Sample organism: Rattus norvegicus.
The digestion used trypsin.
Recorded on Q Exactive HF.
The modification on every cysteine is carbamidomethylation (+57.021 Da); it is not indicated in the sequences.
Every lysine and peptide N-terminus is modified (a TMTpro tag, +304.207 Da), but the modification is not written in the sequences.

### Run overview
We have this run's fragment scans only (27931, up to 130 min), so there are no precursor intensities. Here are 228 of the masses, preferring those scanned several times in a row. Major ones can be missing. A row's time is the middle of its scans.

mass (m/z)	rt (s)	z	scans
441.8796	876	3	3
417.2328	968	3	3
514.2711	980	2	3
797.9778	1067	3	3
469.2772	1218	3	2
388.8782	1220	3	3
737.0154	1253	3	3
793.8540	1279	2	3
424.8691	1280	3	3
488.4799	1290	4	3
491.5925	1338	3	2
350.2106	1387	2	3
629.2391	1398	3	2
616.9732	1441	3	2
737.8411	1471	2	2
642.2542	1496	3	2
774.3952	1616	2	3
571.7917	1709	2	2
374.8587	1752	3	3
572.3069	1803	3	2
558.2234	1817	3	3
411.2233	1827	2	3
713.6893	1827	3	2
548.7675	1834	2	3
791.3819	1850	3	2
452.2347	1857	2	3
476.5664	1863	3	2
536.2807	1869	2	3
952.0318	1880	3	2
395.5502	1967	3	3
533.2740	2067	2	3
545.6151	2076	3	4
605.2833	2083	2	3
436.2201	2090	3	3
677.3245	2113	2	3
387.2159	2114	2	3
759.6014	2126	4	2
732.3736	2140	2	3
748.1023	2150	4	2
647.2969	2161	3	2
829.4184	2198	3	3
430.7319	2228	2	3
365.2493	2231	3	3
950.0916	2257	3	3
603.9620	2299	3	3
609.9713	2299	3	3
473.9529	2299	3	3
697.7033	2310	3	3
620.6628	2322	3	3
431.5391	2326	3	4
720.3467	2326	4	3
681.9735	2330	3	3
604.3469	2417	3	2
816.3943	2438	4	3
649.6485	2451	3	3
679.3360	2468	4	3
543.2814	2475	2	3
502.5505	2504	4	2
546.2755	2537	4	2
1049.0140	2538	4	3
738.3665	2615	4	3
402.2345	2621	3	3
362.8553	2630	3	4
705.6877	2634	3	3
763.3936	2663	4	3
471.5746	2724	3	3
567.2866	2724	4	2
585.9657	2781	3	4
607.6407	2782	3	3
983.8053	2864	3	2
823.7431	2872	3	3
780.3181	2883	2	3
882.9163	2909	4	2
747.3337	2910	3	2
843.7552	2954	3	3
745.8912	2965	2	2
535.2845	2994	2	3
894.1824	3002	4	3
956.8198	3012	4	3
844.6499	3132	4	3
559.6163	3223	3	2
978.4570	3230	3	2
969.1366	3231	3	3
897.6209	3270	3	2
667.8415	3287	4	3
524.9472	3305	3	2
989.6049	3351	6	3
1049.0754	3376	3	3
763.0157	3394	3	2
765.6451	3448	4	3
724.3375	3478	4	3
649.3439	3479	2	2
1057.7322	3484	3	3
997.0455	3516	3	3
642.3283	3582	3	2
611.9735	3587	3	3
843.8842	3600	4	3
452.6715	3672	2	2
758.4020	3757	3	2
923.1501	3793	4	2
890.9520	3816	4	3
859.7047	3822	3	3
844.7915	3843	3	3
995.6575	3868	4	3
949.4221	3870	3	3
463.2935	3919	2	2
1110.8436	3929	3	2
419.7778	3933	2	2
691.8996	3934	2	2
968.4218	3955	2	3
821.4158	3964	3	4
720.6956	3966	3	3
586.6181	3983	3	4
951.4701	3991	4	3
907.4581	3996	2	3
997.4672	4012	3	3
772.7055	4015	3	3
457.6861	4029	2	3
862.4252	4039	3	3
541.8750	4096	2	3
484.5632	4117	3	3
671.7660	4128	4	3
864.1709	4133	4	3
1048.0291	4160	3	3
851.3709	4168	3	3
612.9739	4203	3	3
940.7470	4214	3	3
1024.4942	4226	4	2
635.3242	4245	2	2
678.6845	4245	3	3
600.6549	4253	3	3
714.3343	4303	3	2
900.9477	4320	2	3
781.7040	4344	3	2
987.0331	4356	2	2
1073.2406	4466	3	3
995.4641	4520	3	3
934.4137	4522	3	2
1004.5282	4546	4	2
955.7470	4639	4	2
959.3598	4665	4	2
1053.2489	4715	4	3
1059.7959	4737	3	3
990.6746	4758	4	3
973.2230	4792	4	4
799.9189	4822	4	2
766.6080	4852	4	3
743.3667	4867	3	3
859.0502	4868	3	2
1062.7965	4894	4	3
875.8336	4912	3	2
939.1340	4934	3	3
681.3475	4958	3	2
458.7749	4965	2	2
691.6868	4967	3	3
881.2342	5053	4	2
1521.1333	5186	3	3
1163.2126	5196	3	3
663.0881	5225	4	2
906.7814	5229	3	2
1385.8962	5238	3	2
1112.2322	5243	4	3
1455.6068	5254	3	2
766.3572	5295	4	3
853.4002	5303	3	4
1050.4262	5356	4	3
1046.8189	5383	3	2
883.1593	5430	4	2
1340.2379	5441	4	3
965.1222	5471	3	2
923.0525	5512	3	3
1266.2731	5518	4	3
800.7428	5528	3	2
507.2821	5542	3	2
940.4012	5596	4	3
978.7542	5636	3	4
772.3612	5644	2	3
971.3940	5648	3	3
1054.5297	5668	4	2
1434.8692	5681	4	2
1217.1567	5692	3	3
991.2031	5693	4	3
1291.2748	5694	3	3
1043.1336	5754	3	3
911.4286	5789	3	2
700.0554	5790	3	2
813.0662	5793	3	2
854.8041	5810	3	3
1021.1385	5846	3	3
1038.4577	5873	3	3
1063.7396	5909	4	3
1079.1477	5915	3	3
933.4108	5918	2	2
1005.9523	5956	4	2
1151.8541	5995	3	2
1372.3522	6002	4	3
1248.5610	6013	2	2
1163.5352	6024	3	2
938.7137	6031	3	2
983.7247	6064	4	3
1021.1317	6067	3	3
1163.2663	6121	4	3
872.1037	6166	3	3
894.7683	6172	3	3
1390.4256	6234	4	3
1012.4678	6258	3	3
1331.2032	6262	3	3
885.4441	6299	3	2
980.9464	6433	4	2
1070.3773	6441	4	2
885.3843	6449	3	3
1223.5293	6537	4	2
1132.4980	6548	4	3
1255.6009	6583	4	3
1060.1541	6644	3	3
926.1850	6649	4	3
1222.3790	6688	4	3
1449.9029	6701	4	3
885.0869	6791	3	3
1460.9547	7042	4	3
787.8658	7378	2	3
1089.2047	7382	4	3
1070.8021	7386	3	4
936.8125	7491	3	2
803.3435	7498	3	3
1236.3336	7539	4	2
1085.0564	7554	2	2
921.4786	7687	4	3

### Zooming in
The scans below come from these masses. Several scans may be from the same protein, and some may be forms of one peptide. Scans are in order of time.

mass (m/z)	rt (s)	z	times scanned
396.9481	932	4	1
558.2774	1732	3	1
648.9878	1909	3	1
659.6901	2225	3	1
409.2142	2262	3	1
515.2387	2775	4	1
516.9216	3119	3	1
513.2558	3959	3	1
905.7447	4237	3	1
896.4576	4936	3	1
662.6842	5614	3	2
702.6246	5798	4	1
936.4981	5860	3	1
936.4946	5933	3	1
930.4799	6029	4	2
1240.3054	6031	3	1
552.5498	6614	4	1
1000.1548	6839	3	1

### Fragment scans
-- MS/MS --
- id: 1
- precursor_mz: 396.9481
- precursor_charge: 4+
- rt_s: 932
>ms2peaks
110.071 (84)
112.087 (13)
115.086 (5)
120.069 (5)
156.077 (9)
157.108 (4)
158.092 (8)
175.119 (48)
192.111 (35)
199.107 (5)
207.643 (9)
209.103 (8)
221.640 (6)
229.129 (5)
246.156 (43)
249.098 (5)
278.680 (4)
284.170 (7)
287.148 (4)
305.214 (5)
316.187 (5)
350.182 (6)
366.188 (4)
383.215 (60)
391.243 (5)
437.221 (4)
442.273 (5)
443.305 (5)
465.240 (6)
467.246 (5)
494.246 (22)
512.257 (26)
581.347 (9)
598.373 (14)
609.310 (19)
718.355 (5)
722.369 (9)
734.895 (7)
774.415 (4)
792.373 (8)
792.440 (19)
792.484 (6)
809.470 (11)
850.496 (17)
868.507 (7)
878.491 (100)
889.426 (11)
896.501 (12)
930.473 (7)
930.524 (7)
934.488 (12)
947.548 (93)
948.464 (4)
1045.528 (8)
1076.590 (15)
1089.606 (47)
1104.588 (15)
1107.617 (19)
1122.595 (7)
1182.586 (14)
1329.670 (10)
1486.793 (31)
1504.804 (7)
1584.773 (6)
Interpreted peaks: 878.491 is b6-H3PO4 | 110.071 is imm(H) | 383.215 is y3 | 175.119 is y1 | 246.156 is y2 | 192.111 is y3++ | 512.257 is y4 | 494.246 is y4-H2O | 609.310 is y5 | 792.440 is b5-NH3 | 1104.588 is b8-H3PO4 | 598.373 is b2 | 112.087 is imm(R-NH3) | 809.470 is b5 | 889.426 is y9-H3PO4 | 581.347 is b2-NH3 | 792.373 is y8-H3PO4 | 209.103 is internal HA | 158.092 is y1-NH3 | 1045.528 is y10-H3PO4 | 221.640 is b1++ | 1584.773 is p | 305.214 is whole tag | 229.129 is y2-NH3 | 442.273 is b1 | 157.108 is y1-H2O | 366.188 is y3-NH3
ID: HRPGGS(+79.97)PEHAR (near certain)

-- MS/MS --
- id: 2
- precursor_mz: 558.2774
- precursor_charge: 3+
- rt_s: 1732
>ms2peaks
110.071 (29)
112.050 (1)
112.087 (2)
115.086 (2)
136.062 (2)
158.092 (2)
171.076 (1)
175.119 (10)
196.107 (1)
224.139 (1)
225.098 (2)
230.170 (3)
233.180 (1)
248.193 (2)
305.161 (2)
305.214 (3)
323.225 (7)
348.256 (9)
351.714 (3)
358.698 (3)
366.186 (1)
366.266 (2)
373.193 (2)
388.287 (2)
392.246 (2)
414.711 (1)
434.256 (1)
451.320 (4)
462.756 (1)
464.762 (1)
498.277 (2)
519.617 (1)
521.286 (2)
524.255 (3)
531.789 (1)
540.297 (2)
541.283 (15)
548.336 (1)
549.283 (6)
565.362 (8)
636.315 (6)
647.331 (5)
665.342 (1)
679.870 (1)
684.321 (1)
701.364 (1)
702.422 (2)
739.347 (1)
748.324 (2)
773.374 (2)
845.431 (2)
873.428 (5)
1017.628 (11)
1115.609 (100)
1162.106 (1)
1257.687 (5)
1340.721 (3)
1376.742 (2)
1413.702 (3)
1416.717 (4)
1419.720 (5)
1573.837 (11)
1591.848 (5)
Interpreted peaks: 110.071 is imm(H) | 565.362 is y2 | 647.331 is b4-H3PO4 | 873.428 is b6-H3PO4 | 451.320 is y1 | 305.214 is whole tag | 351.714 is y3++ | 521.286 is b2 | 702.422 is y3 | 392.246 is b1 | 464.762 is y5++ | 548.336 is y2-NH3
ID: SEGS(+79.97)PEHNK (near certain)

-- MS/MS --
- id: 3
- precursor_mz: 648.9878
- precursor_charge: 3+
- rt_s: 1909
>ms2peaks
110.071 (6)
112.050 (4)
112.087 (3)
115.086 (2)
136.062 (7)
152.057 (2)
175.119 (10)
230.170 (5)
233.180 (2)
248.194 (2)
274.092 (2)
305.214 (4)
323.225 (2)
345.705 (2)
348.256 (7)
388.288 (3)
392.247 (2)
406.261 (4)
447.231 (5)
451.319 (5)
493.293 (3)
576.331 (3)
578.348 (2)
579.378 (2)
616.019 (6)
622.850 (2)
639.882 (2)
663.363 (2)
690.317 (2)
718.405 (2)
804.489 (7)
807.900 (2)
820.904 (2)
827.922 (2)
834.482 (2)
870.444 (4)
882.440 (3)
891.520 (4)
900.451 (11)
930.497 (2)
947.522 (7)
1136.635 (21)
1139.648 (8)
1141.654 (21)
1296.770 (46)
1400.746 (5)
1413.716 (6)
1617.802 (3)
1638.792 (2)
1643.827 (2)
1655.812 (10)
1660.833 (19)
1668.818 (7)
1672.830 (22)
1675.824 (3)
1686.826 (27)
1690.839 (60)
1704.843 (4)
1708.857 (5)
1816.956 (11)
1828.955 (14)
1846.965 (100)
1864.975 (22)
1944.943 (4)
Interpreted peaks: 900.451 is y9-H3PO4 | 175.119 is y1 | 1139.648 is b8-H2O | 947.522 is b6 | 1413.716 is y14-H3PO4 | 1400.746 is b11-H3PO4 | 447.231 is y4 | 305.214 is whole tag | 406.261 is a1 | 1944.943 is p | 112.087 is imm(R-NH3) | 576.331 is b3 | 690.317 is y7-H3PO4 | 930.497 is b6-NH3 | 663.363 is b4 | 1638.792 is b13-H2O | 622.850 is b9++
ID: EAASQRPLSSS(+79.97)ASNR (likely) or EAASQRPLSS(+79.97)SASNR (long shot)
The fragments leave the site open.

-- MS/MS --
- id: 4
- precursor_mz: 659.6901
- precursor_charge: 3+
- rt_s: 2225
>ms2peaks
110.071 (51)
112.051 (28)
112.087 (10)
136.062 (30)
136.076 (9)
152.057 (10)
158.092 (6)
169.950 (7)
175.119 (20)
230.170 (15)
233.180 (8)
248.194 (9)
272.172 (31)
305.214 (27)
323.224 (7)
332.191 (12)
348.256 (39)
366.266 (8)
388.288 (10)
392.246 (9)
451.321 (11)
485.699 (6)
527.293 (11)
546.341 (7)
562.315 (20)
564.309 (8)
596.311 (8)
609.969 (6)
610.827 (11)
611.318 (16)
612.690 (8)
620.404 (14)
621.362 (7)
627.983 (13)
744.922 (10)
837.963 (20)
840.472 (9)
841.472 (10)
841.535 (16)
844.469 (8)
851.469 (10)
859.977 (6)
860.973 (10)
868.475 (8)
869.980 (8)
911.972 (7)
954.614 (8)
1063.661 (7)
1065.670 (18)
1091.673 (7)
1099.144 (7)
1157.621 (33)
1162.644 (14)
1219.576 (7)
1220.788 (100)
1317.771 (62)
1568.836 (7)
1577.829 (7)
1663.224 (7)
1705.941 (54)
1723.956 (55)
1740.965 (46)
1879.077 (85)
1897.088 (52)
Interpreted peaks: 1317.771 is y8 | 110.071 is imm(H) | 272.172 is y2 | 305.214 is whole tag | 175.119 is y1 | 562.315 is b3-H3PO4 | 841.535 is y4 | 112.087 is imm(R-NH3) | 392.246 is b1 | 954.614 is y5 | 1091.673 is y6 | 546.341 is y6++ | 158.092 is y1-NH3
ID: STS(+79.97)PEHLHKPR (very likely) or ST(+79.97)SPEHLHKPR (long shot)
The fragments leave the site open.

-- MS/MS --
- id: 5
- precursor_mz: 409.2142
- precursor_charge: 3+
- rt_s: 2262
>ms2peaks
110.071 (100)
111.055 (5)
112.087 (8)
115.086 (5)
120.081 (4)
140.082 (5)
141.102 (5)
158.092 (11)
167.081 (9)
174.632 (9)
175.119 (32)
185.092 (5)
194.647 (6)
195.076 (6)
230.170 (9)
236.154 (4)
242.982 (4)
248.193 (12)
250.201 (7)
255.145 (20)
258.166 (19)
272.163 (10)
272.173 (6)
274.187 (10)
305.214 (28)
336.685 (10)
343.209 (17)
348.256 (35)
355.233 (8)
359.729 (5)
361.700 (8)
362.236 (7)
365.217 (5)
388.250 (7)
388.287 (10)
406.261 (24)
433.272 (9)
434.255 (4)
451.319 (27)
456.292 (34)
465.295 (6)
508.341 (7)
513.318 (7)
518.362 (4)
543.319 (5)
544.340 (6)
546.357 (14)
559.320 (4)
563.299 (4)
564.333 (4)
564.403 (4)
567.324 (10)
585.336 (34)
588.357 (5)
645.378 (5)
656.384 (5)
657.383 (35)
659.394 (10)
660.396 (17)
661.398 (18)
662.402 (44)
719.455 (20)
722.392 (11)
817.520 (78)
Interpreted peaks: 110.071 is imm(H) | 585.336 is y5-H3PO4 | 456.292 is y4-H3PO4 | 175.119 is y1 | 305.214 is whole tag | 406.261 is b1 | 343.209 is y3-H3PO4 | 722.392 is y6-H3PO4 | 158.092 is y1-NH3 | 336.685 is b3++ | 274.187 is y2 | 272.163 is b2++ | 361.700 is y6-H3PO4++ | 112.087 is imm(R-NH3) | 543.319 is b2
ID: THEIS(+79.97)VR (near certain)

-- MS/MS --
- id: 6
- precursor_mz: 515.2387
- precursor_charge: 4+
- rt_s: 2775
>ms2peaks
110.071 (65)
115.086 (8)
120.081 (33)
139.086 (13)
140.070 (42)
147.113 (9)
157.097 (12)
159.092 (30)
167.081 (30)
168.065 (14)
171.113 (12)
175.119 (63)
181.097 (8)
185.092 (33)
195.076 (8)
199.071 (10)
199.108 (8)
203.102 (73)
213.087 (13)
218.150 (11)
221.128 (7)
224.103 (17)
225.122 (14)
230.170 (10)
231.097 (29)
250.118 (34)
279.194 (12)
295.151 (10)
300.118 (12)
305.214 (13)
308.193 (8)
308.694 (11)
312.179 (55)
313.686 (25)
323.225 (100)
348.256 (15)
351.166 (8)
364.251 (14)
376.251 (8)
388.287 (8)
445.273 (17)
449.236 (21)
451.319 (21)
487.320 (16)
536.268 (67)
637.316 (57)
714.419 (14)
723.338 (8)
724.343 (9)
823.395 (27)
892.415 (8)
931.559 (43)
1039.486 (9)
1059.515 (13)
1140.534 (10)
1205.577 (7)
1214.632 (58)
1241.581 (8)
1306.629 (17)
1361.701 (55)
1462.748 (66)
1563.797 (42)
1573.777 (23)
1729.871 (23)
Interpreted peaks: 536.268 is y4 | 110.071 is imm(H) | 175.119 is y1 | 637.316 is y5 | 312.179 is y2 | 120.081 is imm(F) | 159.092 is imm(W) | 823.395 is y6 | 449.236 is y3 | 225.122 is y3++ | 305.214 is whole tag | 1140.534 is y9-H3PO4 | 295.151 is y2-NH3 | 1039.486 is y8-H3PO4 | 892.415 is y7-H3PO4 | 1241.581 is y10-H3PO4
ID: TESPTTFS(+79.97)WTSHHR (likely) or TESPTT(+79.97)FSWTSHHR (long shot) or TES(+79.97)PTTFSWTSHHR (long shot)
The fragments leave the site open.

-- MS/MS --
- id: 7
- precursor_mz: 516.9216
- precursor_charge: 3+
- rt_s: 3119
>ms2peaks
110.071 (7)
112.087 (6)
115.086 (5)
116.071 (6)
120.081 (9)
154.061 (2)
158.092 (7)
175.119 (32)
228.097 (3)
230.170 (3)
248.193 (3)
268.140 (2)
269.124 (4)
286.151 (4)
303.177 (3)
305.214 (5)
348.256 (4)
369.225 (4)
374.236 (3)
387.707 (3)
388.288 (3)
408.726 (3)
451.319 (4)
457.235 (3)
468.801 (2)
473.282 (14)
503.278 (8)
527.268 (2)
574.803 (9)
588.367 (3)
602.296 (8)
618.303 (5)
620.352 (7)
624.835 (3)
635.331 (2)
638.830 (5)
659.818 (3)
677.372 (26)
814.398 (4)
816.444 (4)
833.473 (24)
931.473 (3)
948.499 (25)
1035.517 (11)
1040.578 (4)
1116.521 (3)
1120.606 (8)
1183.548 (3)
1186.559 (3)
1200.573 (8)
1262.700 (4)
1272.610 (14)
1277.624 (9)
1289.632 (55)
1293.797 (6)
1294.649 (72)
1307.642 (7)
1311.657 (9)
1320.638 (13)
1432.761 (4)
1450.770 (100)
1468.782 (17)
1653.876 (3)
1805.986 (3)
Interpreted peaks: 175.119 is y1 | 677.372 is y6 | 948.499 is y8 | 833.473 is y7 | 473.282 is y4 | 1035.517 is b7-H3PO4 | 120.081 is imm(F) | 574.803 is b8-H3PO4++ | 503.278 is b2-H3PO4 | 158.092 is y1-NH3 | 620.352 is y5 | 112.087 is imm(R-NH3) | 638.830 is b9-H3PO4++ | 618.303 is b3-H3PO4 | 305.214 is whole tag | 286.151 is y2-NH3 | 816.444 is y7-NH3 | 408.726 is y7-NH3++ | 303.177 is y2 | 931.473 is y8-NH3 | 387.707 is b4-H3PO4++
ID: S(+79.97)EDRGFGLQR (near certain)

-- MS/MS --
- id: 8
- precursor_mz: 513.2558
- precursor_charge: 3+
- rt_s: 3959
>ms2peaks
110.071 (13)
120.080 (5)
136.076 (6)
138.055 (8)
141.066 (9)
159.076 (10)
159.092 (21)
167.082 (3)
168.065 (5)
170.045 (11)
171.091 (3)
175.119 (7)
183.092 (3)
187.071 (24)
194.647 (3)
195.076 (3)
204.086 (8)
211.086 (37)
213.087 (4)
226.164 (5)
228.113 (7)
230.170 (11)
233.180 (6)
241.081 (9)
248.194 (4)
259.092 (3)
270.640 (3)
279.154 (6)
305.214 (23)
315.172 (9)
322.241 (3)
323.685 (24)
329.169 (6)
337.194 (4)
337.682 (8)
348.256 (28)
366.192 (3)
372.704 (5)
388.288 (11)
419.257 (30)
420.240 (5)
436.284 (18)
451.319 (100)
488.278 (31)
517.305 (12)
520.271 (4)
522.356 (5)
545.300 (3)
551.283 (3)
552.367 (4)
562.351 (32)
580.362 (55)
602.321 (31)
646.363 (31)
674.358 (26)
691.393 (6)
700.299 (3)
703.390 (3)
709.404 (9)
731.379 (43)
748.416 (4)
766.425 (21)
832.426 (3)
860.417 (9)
Interpreted peaks: 451.319 is y1 | 580.362 is y2 | 731.379 is b4-H3PO4 | 562.351 is y2-H2O | 488.278 is b2-H3PO4 | 419.257 is b1 | 674.358 is b3-H3PO4 | 187.071 is internal GE | 305.214 is whole tag | 766.425 is y4 | 159.092 is imm(W) | 159.076 is internal GE-CO | 860.417 is b5-H3PO4 | 709.404 is y3 | 241.081 is internal EE-H2O | 691.393 is y3-H2O | 226.164 is y1++ | 748.416 is y4-H2O | 259.092 is internal EE
ID: NS(+79.97)WGEEK (near certain)

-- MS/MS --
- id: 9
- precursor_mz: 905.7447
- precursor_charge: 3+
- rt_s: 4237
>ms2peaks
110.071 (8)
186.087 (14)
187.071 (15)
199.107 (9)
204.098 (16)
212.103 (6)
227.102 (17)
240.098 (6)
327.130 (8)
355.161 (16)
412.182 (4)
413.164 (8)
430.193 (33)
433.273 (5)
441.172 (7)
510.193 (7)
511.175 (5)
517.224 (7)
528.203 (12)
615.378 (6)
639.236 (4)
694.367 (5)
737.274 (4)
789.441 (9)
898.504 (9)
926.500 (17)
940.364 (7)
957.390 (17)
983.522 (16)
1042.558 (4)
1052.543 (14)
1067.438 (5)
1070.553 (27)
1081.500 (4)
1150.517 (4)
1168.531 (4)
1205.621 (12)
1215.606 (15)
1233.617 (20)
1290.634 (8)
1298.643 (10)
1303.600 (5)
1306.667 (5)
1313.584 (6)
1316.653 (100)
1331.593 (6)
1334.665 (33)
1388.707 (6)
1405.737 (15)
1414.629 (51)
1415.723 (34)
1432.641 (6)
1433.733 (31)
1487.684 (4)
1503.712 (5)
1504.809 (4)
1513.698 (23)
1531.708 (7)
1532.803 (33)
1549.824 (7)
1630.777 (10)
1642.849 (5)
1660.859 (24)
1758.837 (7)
Interpreted peaks: 1414.629 is b10-H2O | 430.193 is y4 | 1334.665 is b10-H3PO4 | 1532.803 is b12-H3PO4 | 1433.733 is b11-H3PO4 | 1070.553 is b8-H3PO4 | 1660.859 is b13-H3PO4 | 1513.698 is b11-H2O | 1233.617 is b9-H3PO4 | 227.102 is internal PE | 957.390 is y9 | 926.500 is b6-H3PO4 | 204.098 is y2 | 983.522 is b7-H3PO4 | 355.161 is internal PEQ | 187.071 is y2-NH3 | 186.087 is y2-H2O | 528.203 is internal PNDNS | 1630.777 is b12 | 789.441 is b5-H3PO4 | 199.107 is internal PE-CO | 327.130 is internal PND | 413.164 is y4-NH3 | 110.071 is imm(H) | 441.172 is internal PNDN | 1758.837 is b13 | 517.224 is y5 | 1531.708 is b11 | 940.364 is y9-NH3 | 615.378 is b3-H3PO4 | 1331.593 is b9 | 212.103 is internal PN | 1432.641 is b10 | 1313.584 is b9-H2O | 1067.438 is y10-H2O | 433.273 is b1 | 1503.712 is a11 | 1303.600 is a9 | 412.182 is y4-H2O | 1081.500 is b7 | 1168.531 is b8 | 1150.517 is b8-H2O
ID: QLS(+79.97)SSHGSYTVVQPNDNSPEQG (likely) or QLSSS(+79.97)HGSYTVVQPNDNSPEQG (long shot) or QLSS(+79.97)SHGSYTVVQPNDNSPEQG (long shot)
The fragments leave the site open.

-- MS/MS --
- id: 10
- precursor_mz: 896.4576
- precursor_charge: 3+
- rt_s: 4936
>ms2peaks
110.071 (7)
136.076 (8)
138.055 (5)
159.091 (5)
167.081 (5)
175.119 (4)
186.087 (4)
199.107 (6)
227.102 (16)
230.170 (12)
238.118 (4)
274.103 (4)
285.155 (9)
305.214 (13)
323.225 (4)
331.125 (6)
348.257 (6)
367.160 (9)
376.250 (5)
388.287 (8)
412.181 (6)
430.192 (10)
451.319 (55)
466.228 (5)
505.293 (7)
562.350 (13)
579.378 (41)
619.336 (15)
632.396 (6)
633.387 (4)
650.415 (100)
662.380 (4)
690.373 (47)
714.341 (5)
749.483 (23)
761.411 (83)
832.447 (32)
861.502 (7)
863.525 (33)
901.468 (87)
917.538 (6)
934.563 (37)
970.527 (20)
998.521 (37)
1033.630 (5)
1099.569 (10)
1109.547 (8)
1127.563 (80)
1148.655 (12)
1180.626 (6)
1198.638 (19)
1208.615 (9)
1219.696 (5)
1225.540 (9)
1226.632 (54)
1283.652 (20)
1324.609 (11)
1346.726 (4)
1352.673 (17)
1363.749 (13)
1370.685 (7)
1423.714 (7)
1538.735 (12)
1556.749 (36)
Interpreted peaks: 650.415 is y3 | 901.468 is b7-H3PO4 | 761.411 is b5 | 1127.563 is b9-H3PO4 | 451.319 is y1 | 1226.632 is b10-H3PO4 | 690.373 is b4 | 579.378 is y2 | 998.521 is b8-H3PO4 | 934.563 is y6 | 1556.749 is b14-H3PO4 | 863.525 is y5 | 832.447 is b6 | 749.483 is y4 | 1283.652 is b11-H3PO4 | 227.102 is internal PE | 619.336 is b3 | 1363.749 is y11 | 562.350 is y2-NH3 | 305.214 is whole tag | 1148.655 is y8 | 1324.609 is b10 | 1225.540 is b9 | 285.155 is internal VAN | 505.293 is b2 | 1370.685 is b12-H3PO4 | 331.125 is internal GSAD | 199.107 is internal PE-CO | 917.538 is y6-NH3 | 348.257 is a1 | 1033.630 is y7 | 1219.696 is y9 | 376.250 is b1 | 186.087 is internal NA | 1346.726 is y11-NH3 | 633.387 is y3-NH3 | 662.380 is a4 | 274.103 is internal SAD
ID: AENAAAS(+79.97)PEVGSADVANVAQK (near certain)

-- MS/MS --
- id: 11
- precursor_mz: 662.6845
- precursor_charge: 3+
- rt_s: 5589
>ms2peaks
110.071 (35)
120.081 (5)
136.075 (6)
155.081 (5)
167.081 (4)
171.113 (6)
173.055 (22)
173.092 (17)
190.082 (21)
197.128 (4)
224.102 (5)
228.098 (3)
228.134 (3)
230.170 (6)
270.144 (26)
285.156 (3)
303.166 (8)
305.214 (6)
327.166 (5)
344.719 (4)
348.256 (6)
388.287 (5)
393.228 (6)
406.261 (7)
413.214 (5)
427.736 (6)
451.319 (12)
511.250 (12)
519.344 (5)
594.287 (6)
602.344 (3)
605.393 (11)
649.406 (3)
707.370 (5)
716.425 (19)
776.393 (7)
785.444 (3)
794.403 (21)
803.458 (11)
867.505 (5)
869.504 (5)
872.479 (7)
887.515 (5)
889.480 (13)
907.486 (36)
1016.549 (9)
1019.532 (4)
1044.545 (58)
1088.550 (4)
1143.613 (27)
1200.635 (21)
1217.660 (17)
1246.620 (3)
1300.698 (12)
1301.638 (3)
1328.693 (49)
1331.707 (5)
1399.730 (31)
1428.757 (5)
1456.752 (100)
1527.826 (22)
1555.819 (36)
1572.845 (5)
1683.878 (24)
Interpreted peaks: 1456.752 is b11 | 1044.545 is b6 | 1328.693 is b9 | 1555.819 is b12 | 907.486 is b5 | 110.071 is imm(H) | 1399.730 is b10 | 1143.613 is b7 | 1683.878 is b13 | 1527.826 is a12 | 173.055 is y2-NH3 | 794.403 is b4 | 190.082 is y2 | 1200.635 is b8 | 889.480 is b5-H2O | 1300.698 is a9 | 1016.549 is a6 | 303.166 is y3 | 776.393 is b4-H2O | 406.261 is a1 | 305.214 is whole tag | 594.287 is b2 | 171.113 is internal IG | 707.370 is b3 | 1428.757 is a11 | 413.214 is y4-H2O | 228.134 is internal VQ | 285.156 is y3-H2O
ID: ECISIHVGQAGVQIGN (near certain)

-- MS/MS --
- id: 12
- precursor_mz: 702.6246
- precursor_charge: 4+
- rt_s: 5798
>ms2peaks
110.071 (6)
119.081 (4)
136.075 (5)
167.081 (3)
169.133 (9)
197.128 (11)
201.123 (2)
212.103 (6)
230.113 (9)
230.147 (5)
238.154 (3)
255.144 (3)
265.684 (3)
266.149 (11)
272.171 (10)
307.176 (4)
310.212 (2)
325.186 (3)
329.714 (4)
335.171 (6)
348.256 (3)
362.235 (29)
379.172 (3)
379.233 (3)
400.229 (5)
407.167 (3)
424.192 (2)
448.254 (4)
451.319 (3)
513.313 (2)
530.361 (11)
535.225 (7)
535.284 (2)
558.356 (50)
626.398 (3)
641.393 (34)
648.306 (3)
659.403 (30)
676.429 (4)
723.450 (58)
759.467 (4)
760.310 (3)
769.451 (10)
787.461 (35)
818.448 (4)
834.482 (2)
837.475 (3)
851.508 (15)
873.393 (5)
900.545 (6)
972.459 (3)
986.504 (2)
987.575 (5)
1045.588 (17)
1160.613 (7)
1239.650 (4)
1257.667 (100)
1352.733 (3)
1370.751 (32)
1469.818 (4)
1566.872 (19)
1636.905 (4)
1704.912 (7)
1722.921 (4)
Interpreted peaks: 1257.667 is y11 | 723.450 is y6 | 558.356 is b3 | 787.461 is b5 | 641.393 is b4-H2O | 1370.751 is y12 | 659.403 is b4 | 362.235 is b1 | 1566.872 is y14 | 1045.588 is y9 | 851.508 is y7 | 197.128 is internal PV | 530.361 is a3 | 272.171 is y2 | 769.451 is b5-H2O | 230.113 is internal TQ | 169.133 is internal PV-CO | 535.225 is internal PN(+0.98)GHQ | 1160.613 is y10 | 212.103 is internal TQ-H2O | 110.071 is imm(H) | 900.545 is b6 | 987.575 is b7 | 400.229 is y3 | 818.448 is y15-H2O++ | 1469.818 is y13 | 1722.921 is y16-H3PO4 | 759.467 is a5 | 255.144 is y2-NH3 | 407.167 is internal PN(+0.98)GH | 626.398 is y5 | 310.212 is internal PVL | 513.313 is y4 | 834.482 is y7-NH3 | 201.123 is internal VT
ID: GPVTQLSS(+79.97)SPVLPN(+0.98)GHQPLLQPR (very likely)

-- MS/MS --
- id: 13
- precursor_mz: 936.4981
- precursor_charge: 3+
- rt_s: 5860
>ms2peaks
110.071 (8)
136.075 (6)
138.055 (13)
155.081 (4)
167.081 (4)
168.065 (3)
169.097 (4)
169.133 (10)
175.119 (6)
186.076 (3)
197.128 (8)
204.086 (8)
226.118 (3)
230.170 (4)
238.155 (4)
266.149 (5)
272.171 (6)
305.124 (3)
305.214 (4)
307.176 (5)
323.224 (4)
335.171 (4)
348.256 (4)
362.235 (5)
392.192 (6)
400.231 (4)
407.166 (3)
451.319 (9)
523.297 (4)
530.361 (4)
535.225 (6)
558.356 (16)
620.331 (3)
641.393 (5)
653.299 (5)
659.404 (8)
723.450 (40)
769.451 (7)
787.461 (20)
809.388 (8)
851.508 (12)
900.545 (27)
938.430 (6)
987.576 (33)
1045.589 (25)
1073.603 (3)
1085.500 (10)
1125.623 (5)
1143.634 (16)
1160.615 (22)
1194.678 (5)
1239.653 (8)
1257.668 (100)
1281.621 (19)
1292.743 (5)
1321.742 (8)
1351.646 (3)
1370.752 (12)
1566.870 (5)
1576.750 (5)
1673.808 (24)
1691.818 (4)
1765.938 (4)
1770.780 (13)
The same neutral mass as scan 12, in a different charge state. Shared peaks include scan 12's y3, y6, y7, y9, y10, y11, y12 and y14.
Interpreted peaks: 1257.668 is y11 | 723.450 is y6 | 987.576 is b7 | 900.545 is b6 | 1045.589 is y9 | 1160.615 is y10 | 787.461 is b5 | 1143.634 is b9-H3PO4 | 558.356 is b3 | 851.508 is y7 | 1370.752 is y12 | 169.133 is internal PV-CO | 659.404 is b4 | 197.128 is internal PV | 110.071 is imm(H) | 769.451 is b5-H2O | 272.171 is y2 | 175.119 is y1 | 535.225 is internal PN(+0.98)GHQ | 1566.870 is y14 | 362.235 is b1 | 641.393 is b4-H2O | 305.214 is whole tag | 530.361 is a3 | 523.297 is y9++ | 400.231 is y3 | 407.166 is internal PN(+0.98)GH | 226.118 is internal QP
ID: GPVTQLSS(+79.97)SPVLPN(+0.98)GHQPLLQPR (very likely)

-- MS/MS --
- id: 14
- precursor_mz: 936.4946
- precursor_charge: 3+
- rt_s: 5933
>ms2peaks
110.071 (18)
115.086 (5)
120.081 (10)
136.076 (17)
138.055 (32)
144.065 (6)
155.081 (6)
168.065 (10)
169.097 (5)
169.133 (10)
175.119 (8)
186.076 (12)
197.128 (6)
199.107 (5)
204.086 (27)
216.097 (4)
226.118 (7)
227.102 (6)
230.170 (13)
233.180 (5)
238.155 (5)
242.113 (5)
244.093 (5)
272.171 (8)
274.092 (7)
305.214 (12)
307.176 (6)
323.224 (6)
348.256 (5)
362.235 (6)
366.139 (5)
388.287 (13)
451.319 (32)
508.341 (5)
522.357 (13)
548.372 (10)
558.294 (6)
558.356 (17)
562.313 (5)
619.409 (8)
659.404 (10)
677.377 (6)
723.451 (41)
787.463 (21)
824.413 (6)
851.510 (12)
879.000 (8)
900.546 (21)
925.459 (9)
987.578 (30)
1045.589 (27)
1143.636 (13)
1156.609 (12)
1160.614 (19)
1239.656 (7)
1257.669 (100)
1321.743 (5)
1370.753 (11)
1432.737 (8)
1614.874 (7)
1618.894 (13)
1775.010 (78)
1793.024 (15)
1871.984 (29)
Same neutral mass as scan 12, at another charge, but 2 min later. Shared peaks include scan 12's b7, y2, y6, y7, y9, y10, y11 and y12.
Interpreted peaks: 1257.669 is y11 | 723.451 is y6 | 987.578 is b7 | 1045.589 is y9 | 900.546 is b6 | 787.463 is b5 | 1160.614 is y10 | 110.071 is imm(H) | 558.356 is b3 | 1143.636 is b9-H3PO4 | 305.214 is whole tag | 851.510 is y7 | 1370.753 is y12 | 169.133 is internal PV-CO | 659.404 is b4 | 175.119 is y1 | 272.171 is y2 | 226.118 is internal QP | 362.235 is b1 | 197.128 is internal PV
ID: GPVTQLSS(+79.97)SPVLPN(+0.98)GHQPLLQPR (very likely)

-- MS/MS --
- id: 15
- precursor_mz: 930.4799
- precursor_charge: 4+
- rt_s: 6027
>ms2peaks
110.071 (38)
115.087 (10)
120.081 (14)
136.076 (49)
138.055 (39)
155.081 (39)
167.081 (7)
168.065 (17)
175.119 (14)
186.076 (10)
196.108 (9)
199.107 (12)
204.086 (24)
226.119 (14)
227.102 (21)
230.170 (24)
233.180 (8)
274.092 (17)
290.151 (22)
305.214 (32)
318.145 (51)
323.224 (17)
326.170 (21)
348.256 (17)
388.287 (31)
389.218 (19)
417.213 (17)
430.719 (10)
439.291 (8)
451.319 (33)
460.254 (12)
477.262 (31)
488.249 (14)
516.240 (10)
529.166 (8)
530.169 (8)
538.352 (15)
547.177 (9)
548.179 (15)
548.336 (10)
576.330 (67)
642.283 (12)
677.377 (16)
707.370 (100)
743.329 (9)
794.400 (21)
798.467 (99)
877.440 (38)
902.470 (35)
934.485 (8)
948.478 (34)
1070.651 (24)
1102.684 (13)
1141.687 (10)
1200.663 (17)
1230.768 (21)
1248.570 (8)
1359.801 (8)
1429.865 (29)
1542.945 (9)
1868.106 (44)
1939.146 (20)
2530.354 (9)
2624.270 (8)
Interpreted peaks: 707.370 is b4 | 798.467 is y4 | 576.330 is b3 | 318.145 is internal VMS | 136.076 is imm(Y) | 1868.106 is y11 | 155.081 is internal PG | 877.440 is b6-H2O | 948.478 is b7-H2O | 451.319 is y1 | 305.214 is whole tag | 477.262 is b2 | 1429.865 is y7 | 326.170 is internal PEV | 227.102 is internal PE | 794.400 is b5 | 1230.768 is y5 | 1939.146 is y12 | 417.213 is internal PGYV | 538.352 is y2 | 488.249 is internal PGYVA | 199.107 is internal PE-CO | 548.336 is a3 | 1542.945 is y8
ID: GDVMSTACGT(+79.97)PGYVAPEVLAQKPYSK (toss-up) or GDVMST(+79.97)ACGTPGYVAPEVLAQKPYSK (long shot)
The fragments leave the site open.

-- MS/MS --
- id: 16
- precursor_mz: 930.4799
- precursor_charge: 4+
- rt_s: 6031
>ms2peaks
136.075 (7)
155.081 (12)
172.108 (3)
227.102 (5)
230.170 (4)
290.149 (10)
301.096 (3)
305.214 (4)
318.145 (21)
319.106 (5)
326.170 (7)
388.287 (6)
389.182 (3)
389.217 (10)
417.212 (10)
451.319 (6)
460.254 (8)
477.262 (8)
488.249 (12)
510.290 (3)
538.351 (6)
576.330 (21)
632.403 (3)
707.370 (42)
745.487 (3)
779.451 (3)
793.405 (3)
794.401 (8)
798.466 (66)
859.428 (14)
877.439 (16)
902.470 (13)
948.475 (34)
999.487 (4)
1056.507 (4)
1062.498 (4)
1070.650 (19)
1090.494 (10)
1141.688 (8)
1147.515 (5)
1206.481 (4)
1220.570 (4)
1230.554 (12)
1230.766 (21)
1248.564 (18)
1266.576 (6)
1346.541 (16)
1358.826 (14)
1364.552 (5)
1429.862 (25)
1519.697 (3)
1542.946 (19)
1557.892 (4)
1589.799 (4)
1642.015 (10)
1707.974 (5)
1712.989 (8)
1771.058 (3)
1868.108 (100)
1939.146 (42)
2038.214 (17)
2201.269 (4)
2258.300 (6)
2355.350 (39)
Interpreted peaks: 1868.108 is y11 | 798.466 is y4 | 1939.146 is y12 | 707.370 is b4 | 2355.350 is y16 | 948.475 is b7-H3PO4 | 1429.862 is y7 | 576.330 is b3 | 318.145 is internal VMS | 1230.766 is y5 | 1542.946 is y8 | 2038.214 is y13 | 877.439 is b6-H3PO4 | 1346.541 is b10-H2O | 1358.826 is y6 | 488.249 is internal PGYVA | 155.081 is internal PG | 417.212 is internal PGYV | 1642.015 is y9 | 477.262 is b2 | 794.401 is b5 | 136.075 is imm(Y) | 326.170 is internal PEV | 1266.576 is b10-H3PO4 | 538.351 is y2 | 451.319 is y1 | 2258.300 is y15 | 227.102 is internal PE | 319.106 is internal CGT | 1364.552 is b10 | 305.214 is whole tag | 1206.481 is b8 | 2201.269 is y14 | 301.096 is internal CGT-H2O | 1771.058 is y10 | 632.403 is internal AQK | 510.290 is internal PEVLA | 745.487 is internal LAQK
ID: GDVMST(+79.97)ACGTPGYVAPEVLAQKPYSK (very likely)

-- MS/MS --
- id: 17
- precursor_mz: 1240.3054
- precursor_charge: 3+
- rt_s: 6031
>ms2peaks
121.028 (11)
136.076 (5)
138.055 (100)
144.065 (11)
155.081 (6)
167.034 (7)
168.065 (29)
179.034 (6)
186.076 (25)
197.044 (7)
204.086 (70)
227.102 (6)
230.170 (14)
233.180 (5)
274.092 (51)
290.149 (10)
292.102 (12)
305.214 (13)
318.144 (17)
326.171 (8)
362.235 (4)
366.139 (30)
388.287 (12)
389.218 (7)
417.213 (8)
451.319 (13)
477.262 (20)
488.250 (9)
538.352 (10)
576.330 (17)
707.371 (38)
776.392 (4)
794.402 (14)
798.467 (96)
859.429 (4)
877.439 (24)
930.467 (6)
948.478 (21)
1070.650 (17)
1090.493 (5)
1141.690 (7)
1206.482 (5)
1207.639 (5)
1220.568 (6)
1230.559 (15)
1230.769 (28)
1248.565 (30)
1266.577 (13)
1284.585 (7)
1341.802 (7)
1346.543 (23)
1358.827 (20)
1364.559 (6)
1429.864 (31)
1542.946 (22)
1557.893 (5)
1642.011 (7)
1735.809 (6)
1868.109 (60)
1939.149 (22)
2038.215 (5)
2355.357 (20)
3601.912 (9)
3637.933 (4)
Same neutral mass as scan 16, in a different charge state and at about the same time. Shared peaks include that scan's y6, y7, y8, y9, y11, y12, y13 and y16.
Interpreted peaks: 798.467 is y4 | 1868.109 is y11 | 707.371 is b4 | 1429.864 is y7 | 1230.769 is y5 | 877.439 is b6-H3PO4 | 1346.543 is b10-H2O | 1542.946 is y8 | 1939.149 is y12 | 948.478 is b7-H3PO4 | 477.262 is b2 | 2355.357 is y16 | 1358.827 is y6 | 576.330 is b3 | 318.144 is internal PGY | 794.402 is b5 | 1266.577 is b10-H3PO4 | 451.319 is y1 | 305.214 is whole tag | 538.352 is y2 | 488.250 is internal PGYVA | 326.171 is internal PEV | 417.213 is internal PGYV | 1642.011 is y9 | 1341.802 is y6-NH3 | 227.102 is internal PE | 1364.559 is b10 | 155.081 is internal PG | 2038.215 is y13 | 1207.639 is p-H3PO4+++ | 136.076 is imm(Y) | 1206.482 is b8 | 776.392 is b5-H2O | 362.235 is b1
ID: GDVMST(+79.97)ACGTPGYVAPEVLAQKPYSK (very likely)

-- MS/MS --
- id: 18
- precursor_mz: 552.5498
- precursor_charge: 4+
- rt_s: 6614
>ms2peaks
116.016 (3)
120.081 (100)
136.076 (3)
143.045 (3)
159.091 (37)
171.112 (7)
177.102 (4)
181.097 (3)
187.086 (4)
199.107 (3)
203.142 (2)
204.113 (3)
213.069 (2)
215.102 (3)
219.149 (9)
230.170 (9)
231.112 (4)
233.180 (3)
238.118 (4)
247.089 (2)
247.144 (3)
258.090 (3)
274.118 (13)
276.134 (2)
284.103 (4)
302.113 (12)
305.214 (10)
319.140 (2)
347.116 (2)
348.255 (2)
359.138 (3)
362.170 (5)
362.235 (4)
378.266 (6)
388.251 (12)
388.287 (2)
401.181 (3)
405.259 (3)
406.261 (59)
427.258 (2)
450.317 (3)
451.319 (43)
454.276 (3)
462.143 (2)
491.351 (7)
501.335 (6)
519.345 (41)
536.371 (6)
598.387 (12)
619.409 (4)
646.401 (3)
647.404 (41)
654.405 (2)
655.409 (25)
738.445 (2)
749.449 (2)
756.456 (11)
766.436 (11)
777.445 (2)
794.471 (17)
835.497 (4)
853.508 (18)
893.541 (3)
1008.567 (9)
Interpreted peaks: 120.081 is imm(F) | 406.261 is b1 | 451.319 is y1 | 647.404 is b3 | 519.345 is b2 | 159.091 is imm(W) | 655.409 is y3 | 853.508 is y5 | 794.471 is b4 | 274.118 is internal DW-CO | 302.113 is internal DW | 598.387 is y2 | 756.456 is y4 | 305.214 is whole tag | 1008.567 is b6 | 219.149 is internal FV-CO | 171.112 is internal PT-CO | 491.351 is a2 | 501.335 is b2-H2O | 378.266 is a1 | 362.170 is internal FVD | 619.409 is a3 | 835.497 is y5-H2O | 181.097 is internal PT-H2O | 215.102 is internal VD | 893.541 is b5 | 247.144 is internal FV | 359.138 is internal CPT | 401.181 is internal VDW | 199.107 is internal PT | 258.090 is internal CP | 276.134 is internal QF | 347.116 is internal WC | 462.143 is internal DWC | 777.445 is b4-NH3 | 738.445 is y4-H2O | 427.258 is y5++
ID: TIQFVDWCPTGFK (near certain)

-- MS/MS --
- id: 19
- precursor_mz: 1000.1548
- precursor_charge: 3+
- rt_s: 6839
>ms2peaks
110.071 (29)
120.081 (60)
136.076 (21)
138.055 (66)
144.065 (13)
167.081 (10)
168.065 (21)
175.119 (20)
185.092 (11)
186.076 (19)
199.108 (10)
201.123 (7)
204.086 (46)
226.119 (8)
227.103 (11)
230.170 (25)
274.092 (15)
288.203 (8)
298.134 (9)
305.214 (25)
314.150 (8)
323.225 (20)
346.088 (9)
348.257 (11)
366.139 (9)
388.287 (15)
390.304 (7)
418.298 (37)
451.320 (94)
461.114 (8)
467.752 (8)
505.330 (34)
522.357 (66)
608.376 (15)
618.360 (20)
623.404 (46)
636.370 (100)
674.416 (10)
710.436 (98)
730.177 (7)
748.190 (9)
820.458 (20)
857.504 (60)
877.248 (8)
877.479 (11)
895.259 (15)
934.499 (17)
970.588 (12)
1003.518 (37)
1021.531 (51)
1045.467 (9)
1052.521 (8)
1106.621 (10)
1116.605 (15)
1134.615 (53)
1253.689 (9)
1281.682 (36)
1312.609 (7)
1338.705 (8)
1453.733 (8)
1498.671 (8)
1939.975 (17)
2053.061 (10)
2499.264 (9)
Interpreted peaks: 636.370 is b3 | 710.436 is y4 | 451.320 is y1 | 522.357 is y2 | 857.504 is y5 | 120.081 is imm(F) | 1134.615 is b9 | 1021.531 is b8 | 623.404 is y3 | 418.298 is b1 | 1003.518 is b8-H2O | 1281.682 is b10 | 505.330 is b2 | 305.214 is whole tag | 820.458 is b5 | 618.360 is b3-H2O | 934.499 is b7 | 608.376 is a3 | 1116.605 is b9-H2O | 970.588 is y6 | 185.092 is internal PS | 877.479 is b6 | 1106.621 is a9 | 167.081 is internal PS-H2O | 1253.689 is a10 | 346.088 is internal DDD | 1453.733 is b12 | 461.114 is internal DDDD | 1338.705 is b11 | 201.123 is internal SL | 390.304 is a1
ID: LSMPSGGSLFGDDDDDDLFSTAK (near certain)

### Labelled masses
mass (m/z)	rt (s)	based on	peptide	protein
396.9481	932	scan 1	HRPGGS(+79.97)PEHAR	Ccdc85a
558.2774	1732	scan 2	SEGS(+79.97)PEHNK	Ccdc85a
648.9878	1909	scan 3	EAASQRPLSSS(+79.97)ASNR (site uncertain)	Hectd1
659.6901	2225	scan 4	STS(+79.97)PEHLHKPR (site uncertain)	Ccdc85a
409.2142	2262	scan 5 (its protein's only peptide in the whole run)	THEIS(+79.97)VR	Adcy3 (rests on one peptide)
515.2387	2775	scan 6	TESPTTFS(+79.97)WTSHHR (site uncertain)	Jph3
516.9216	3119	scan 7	S(+79.97)EDRGFGLQR	Jph3
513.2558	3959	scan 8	NS(+79.97)WGEEK	Jph3
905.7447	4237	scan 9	QLS(+79.97)SSHGSYTVVQPNDNSPEQG (site uncertain)	Frmd8
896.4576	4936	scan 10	AENAAAS(+79.97)PEVGSADVANVAQK	Washc2
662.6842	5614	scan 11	ECISIHVGQAGVQIGN	Tuba1a (or a close relative)
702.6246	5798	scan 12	GPVTQLSS(+79.97)SPVLPN(+0.98)GHQPLLQPR	Washc2
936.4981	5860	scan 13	GPVTQLSS(+79.97)SPVLPN(+0.98)GHQPLLQPR	Washc2
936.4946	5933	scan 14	GPVTQLSS(+79.97)SPVLPN(+0.98)GHQPLLQPR	Washc2
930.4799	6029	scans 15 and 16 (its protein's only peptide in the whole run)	GDVMST(+79.97)ACGTPGYVAPEVLAQKPYSK	Camk1d (rests on one peptide)
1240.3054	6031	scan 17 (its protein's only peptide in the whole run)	GDVMST(+79.97)ACGTPGYVAPEVLAQKPYSK	Camk1d (rests on one peptide)
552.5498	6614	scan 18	TIQFVDWCPTGFK	Tuba1a (or a close relative)
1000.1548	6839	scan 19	LSMPSGGSLFGDDDDDDLFSTAK	Washc2

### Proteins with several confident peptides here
- Scans 1, 2 and 4: 3 peptides of Coiled-coil domain containing 85A (Ccdc85a, A0ABK0LS67). These scans cover residues 237-245, 248-258 and 315-325 of its 578 residues.
- Scans 6, 7 and 8: 3 peptides of Junctophilin (Jph3, D3ZWH2). These scans cover residues 529-535, 576-589 and 645-654 of its 749 residues.
- Scans 10, 12, 13, 14 and 19: 3 peptides of WASH complex subunit 2 (Washc2, Q80X08). These scans cover residues 738-758, 863-885 and 1052-1074 of its 1328 residues.
- Scans 11 and 18: 2 peptides of Tubulin alpha-1A chain (Tuba1a, P68370). These scans cover residues 3-18 and 340-352 of its 451 residues. Each could also come from a close relative.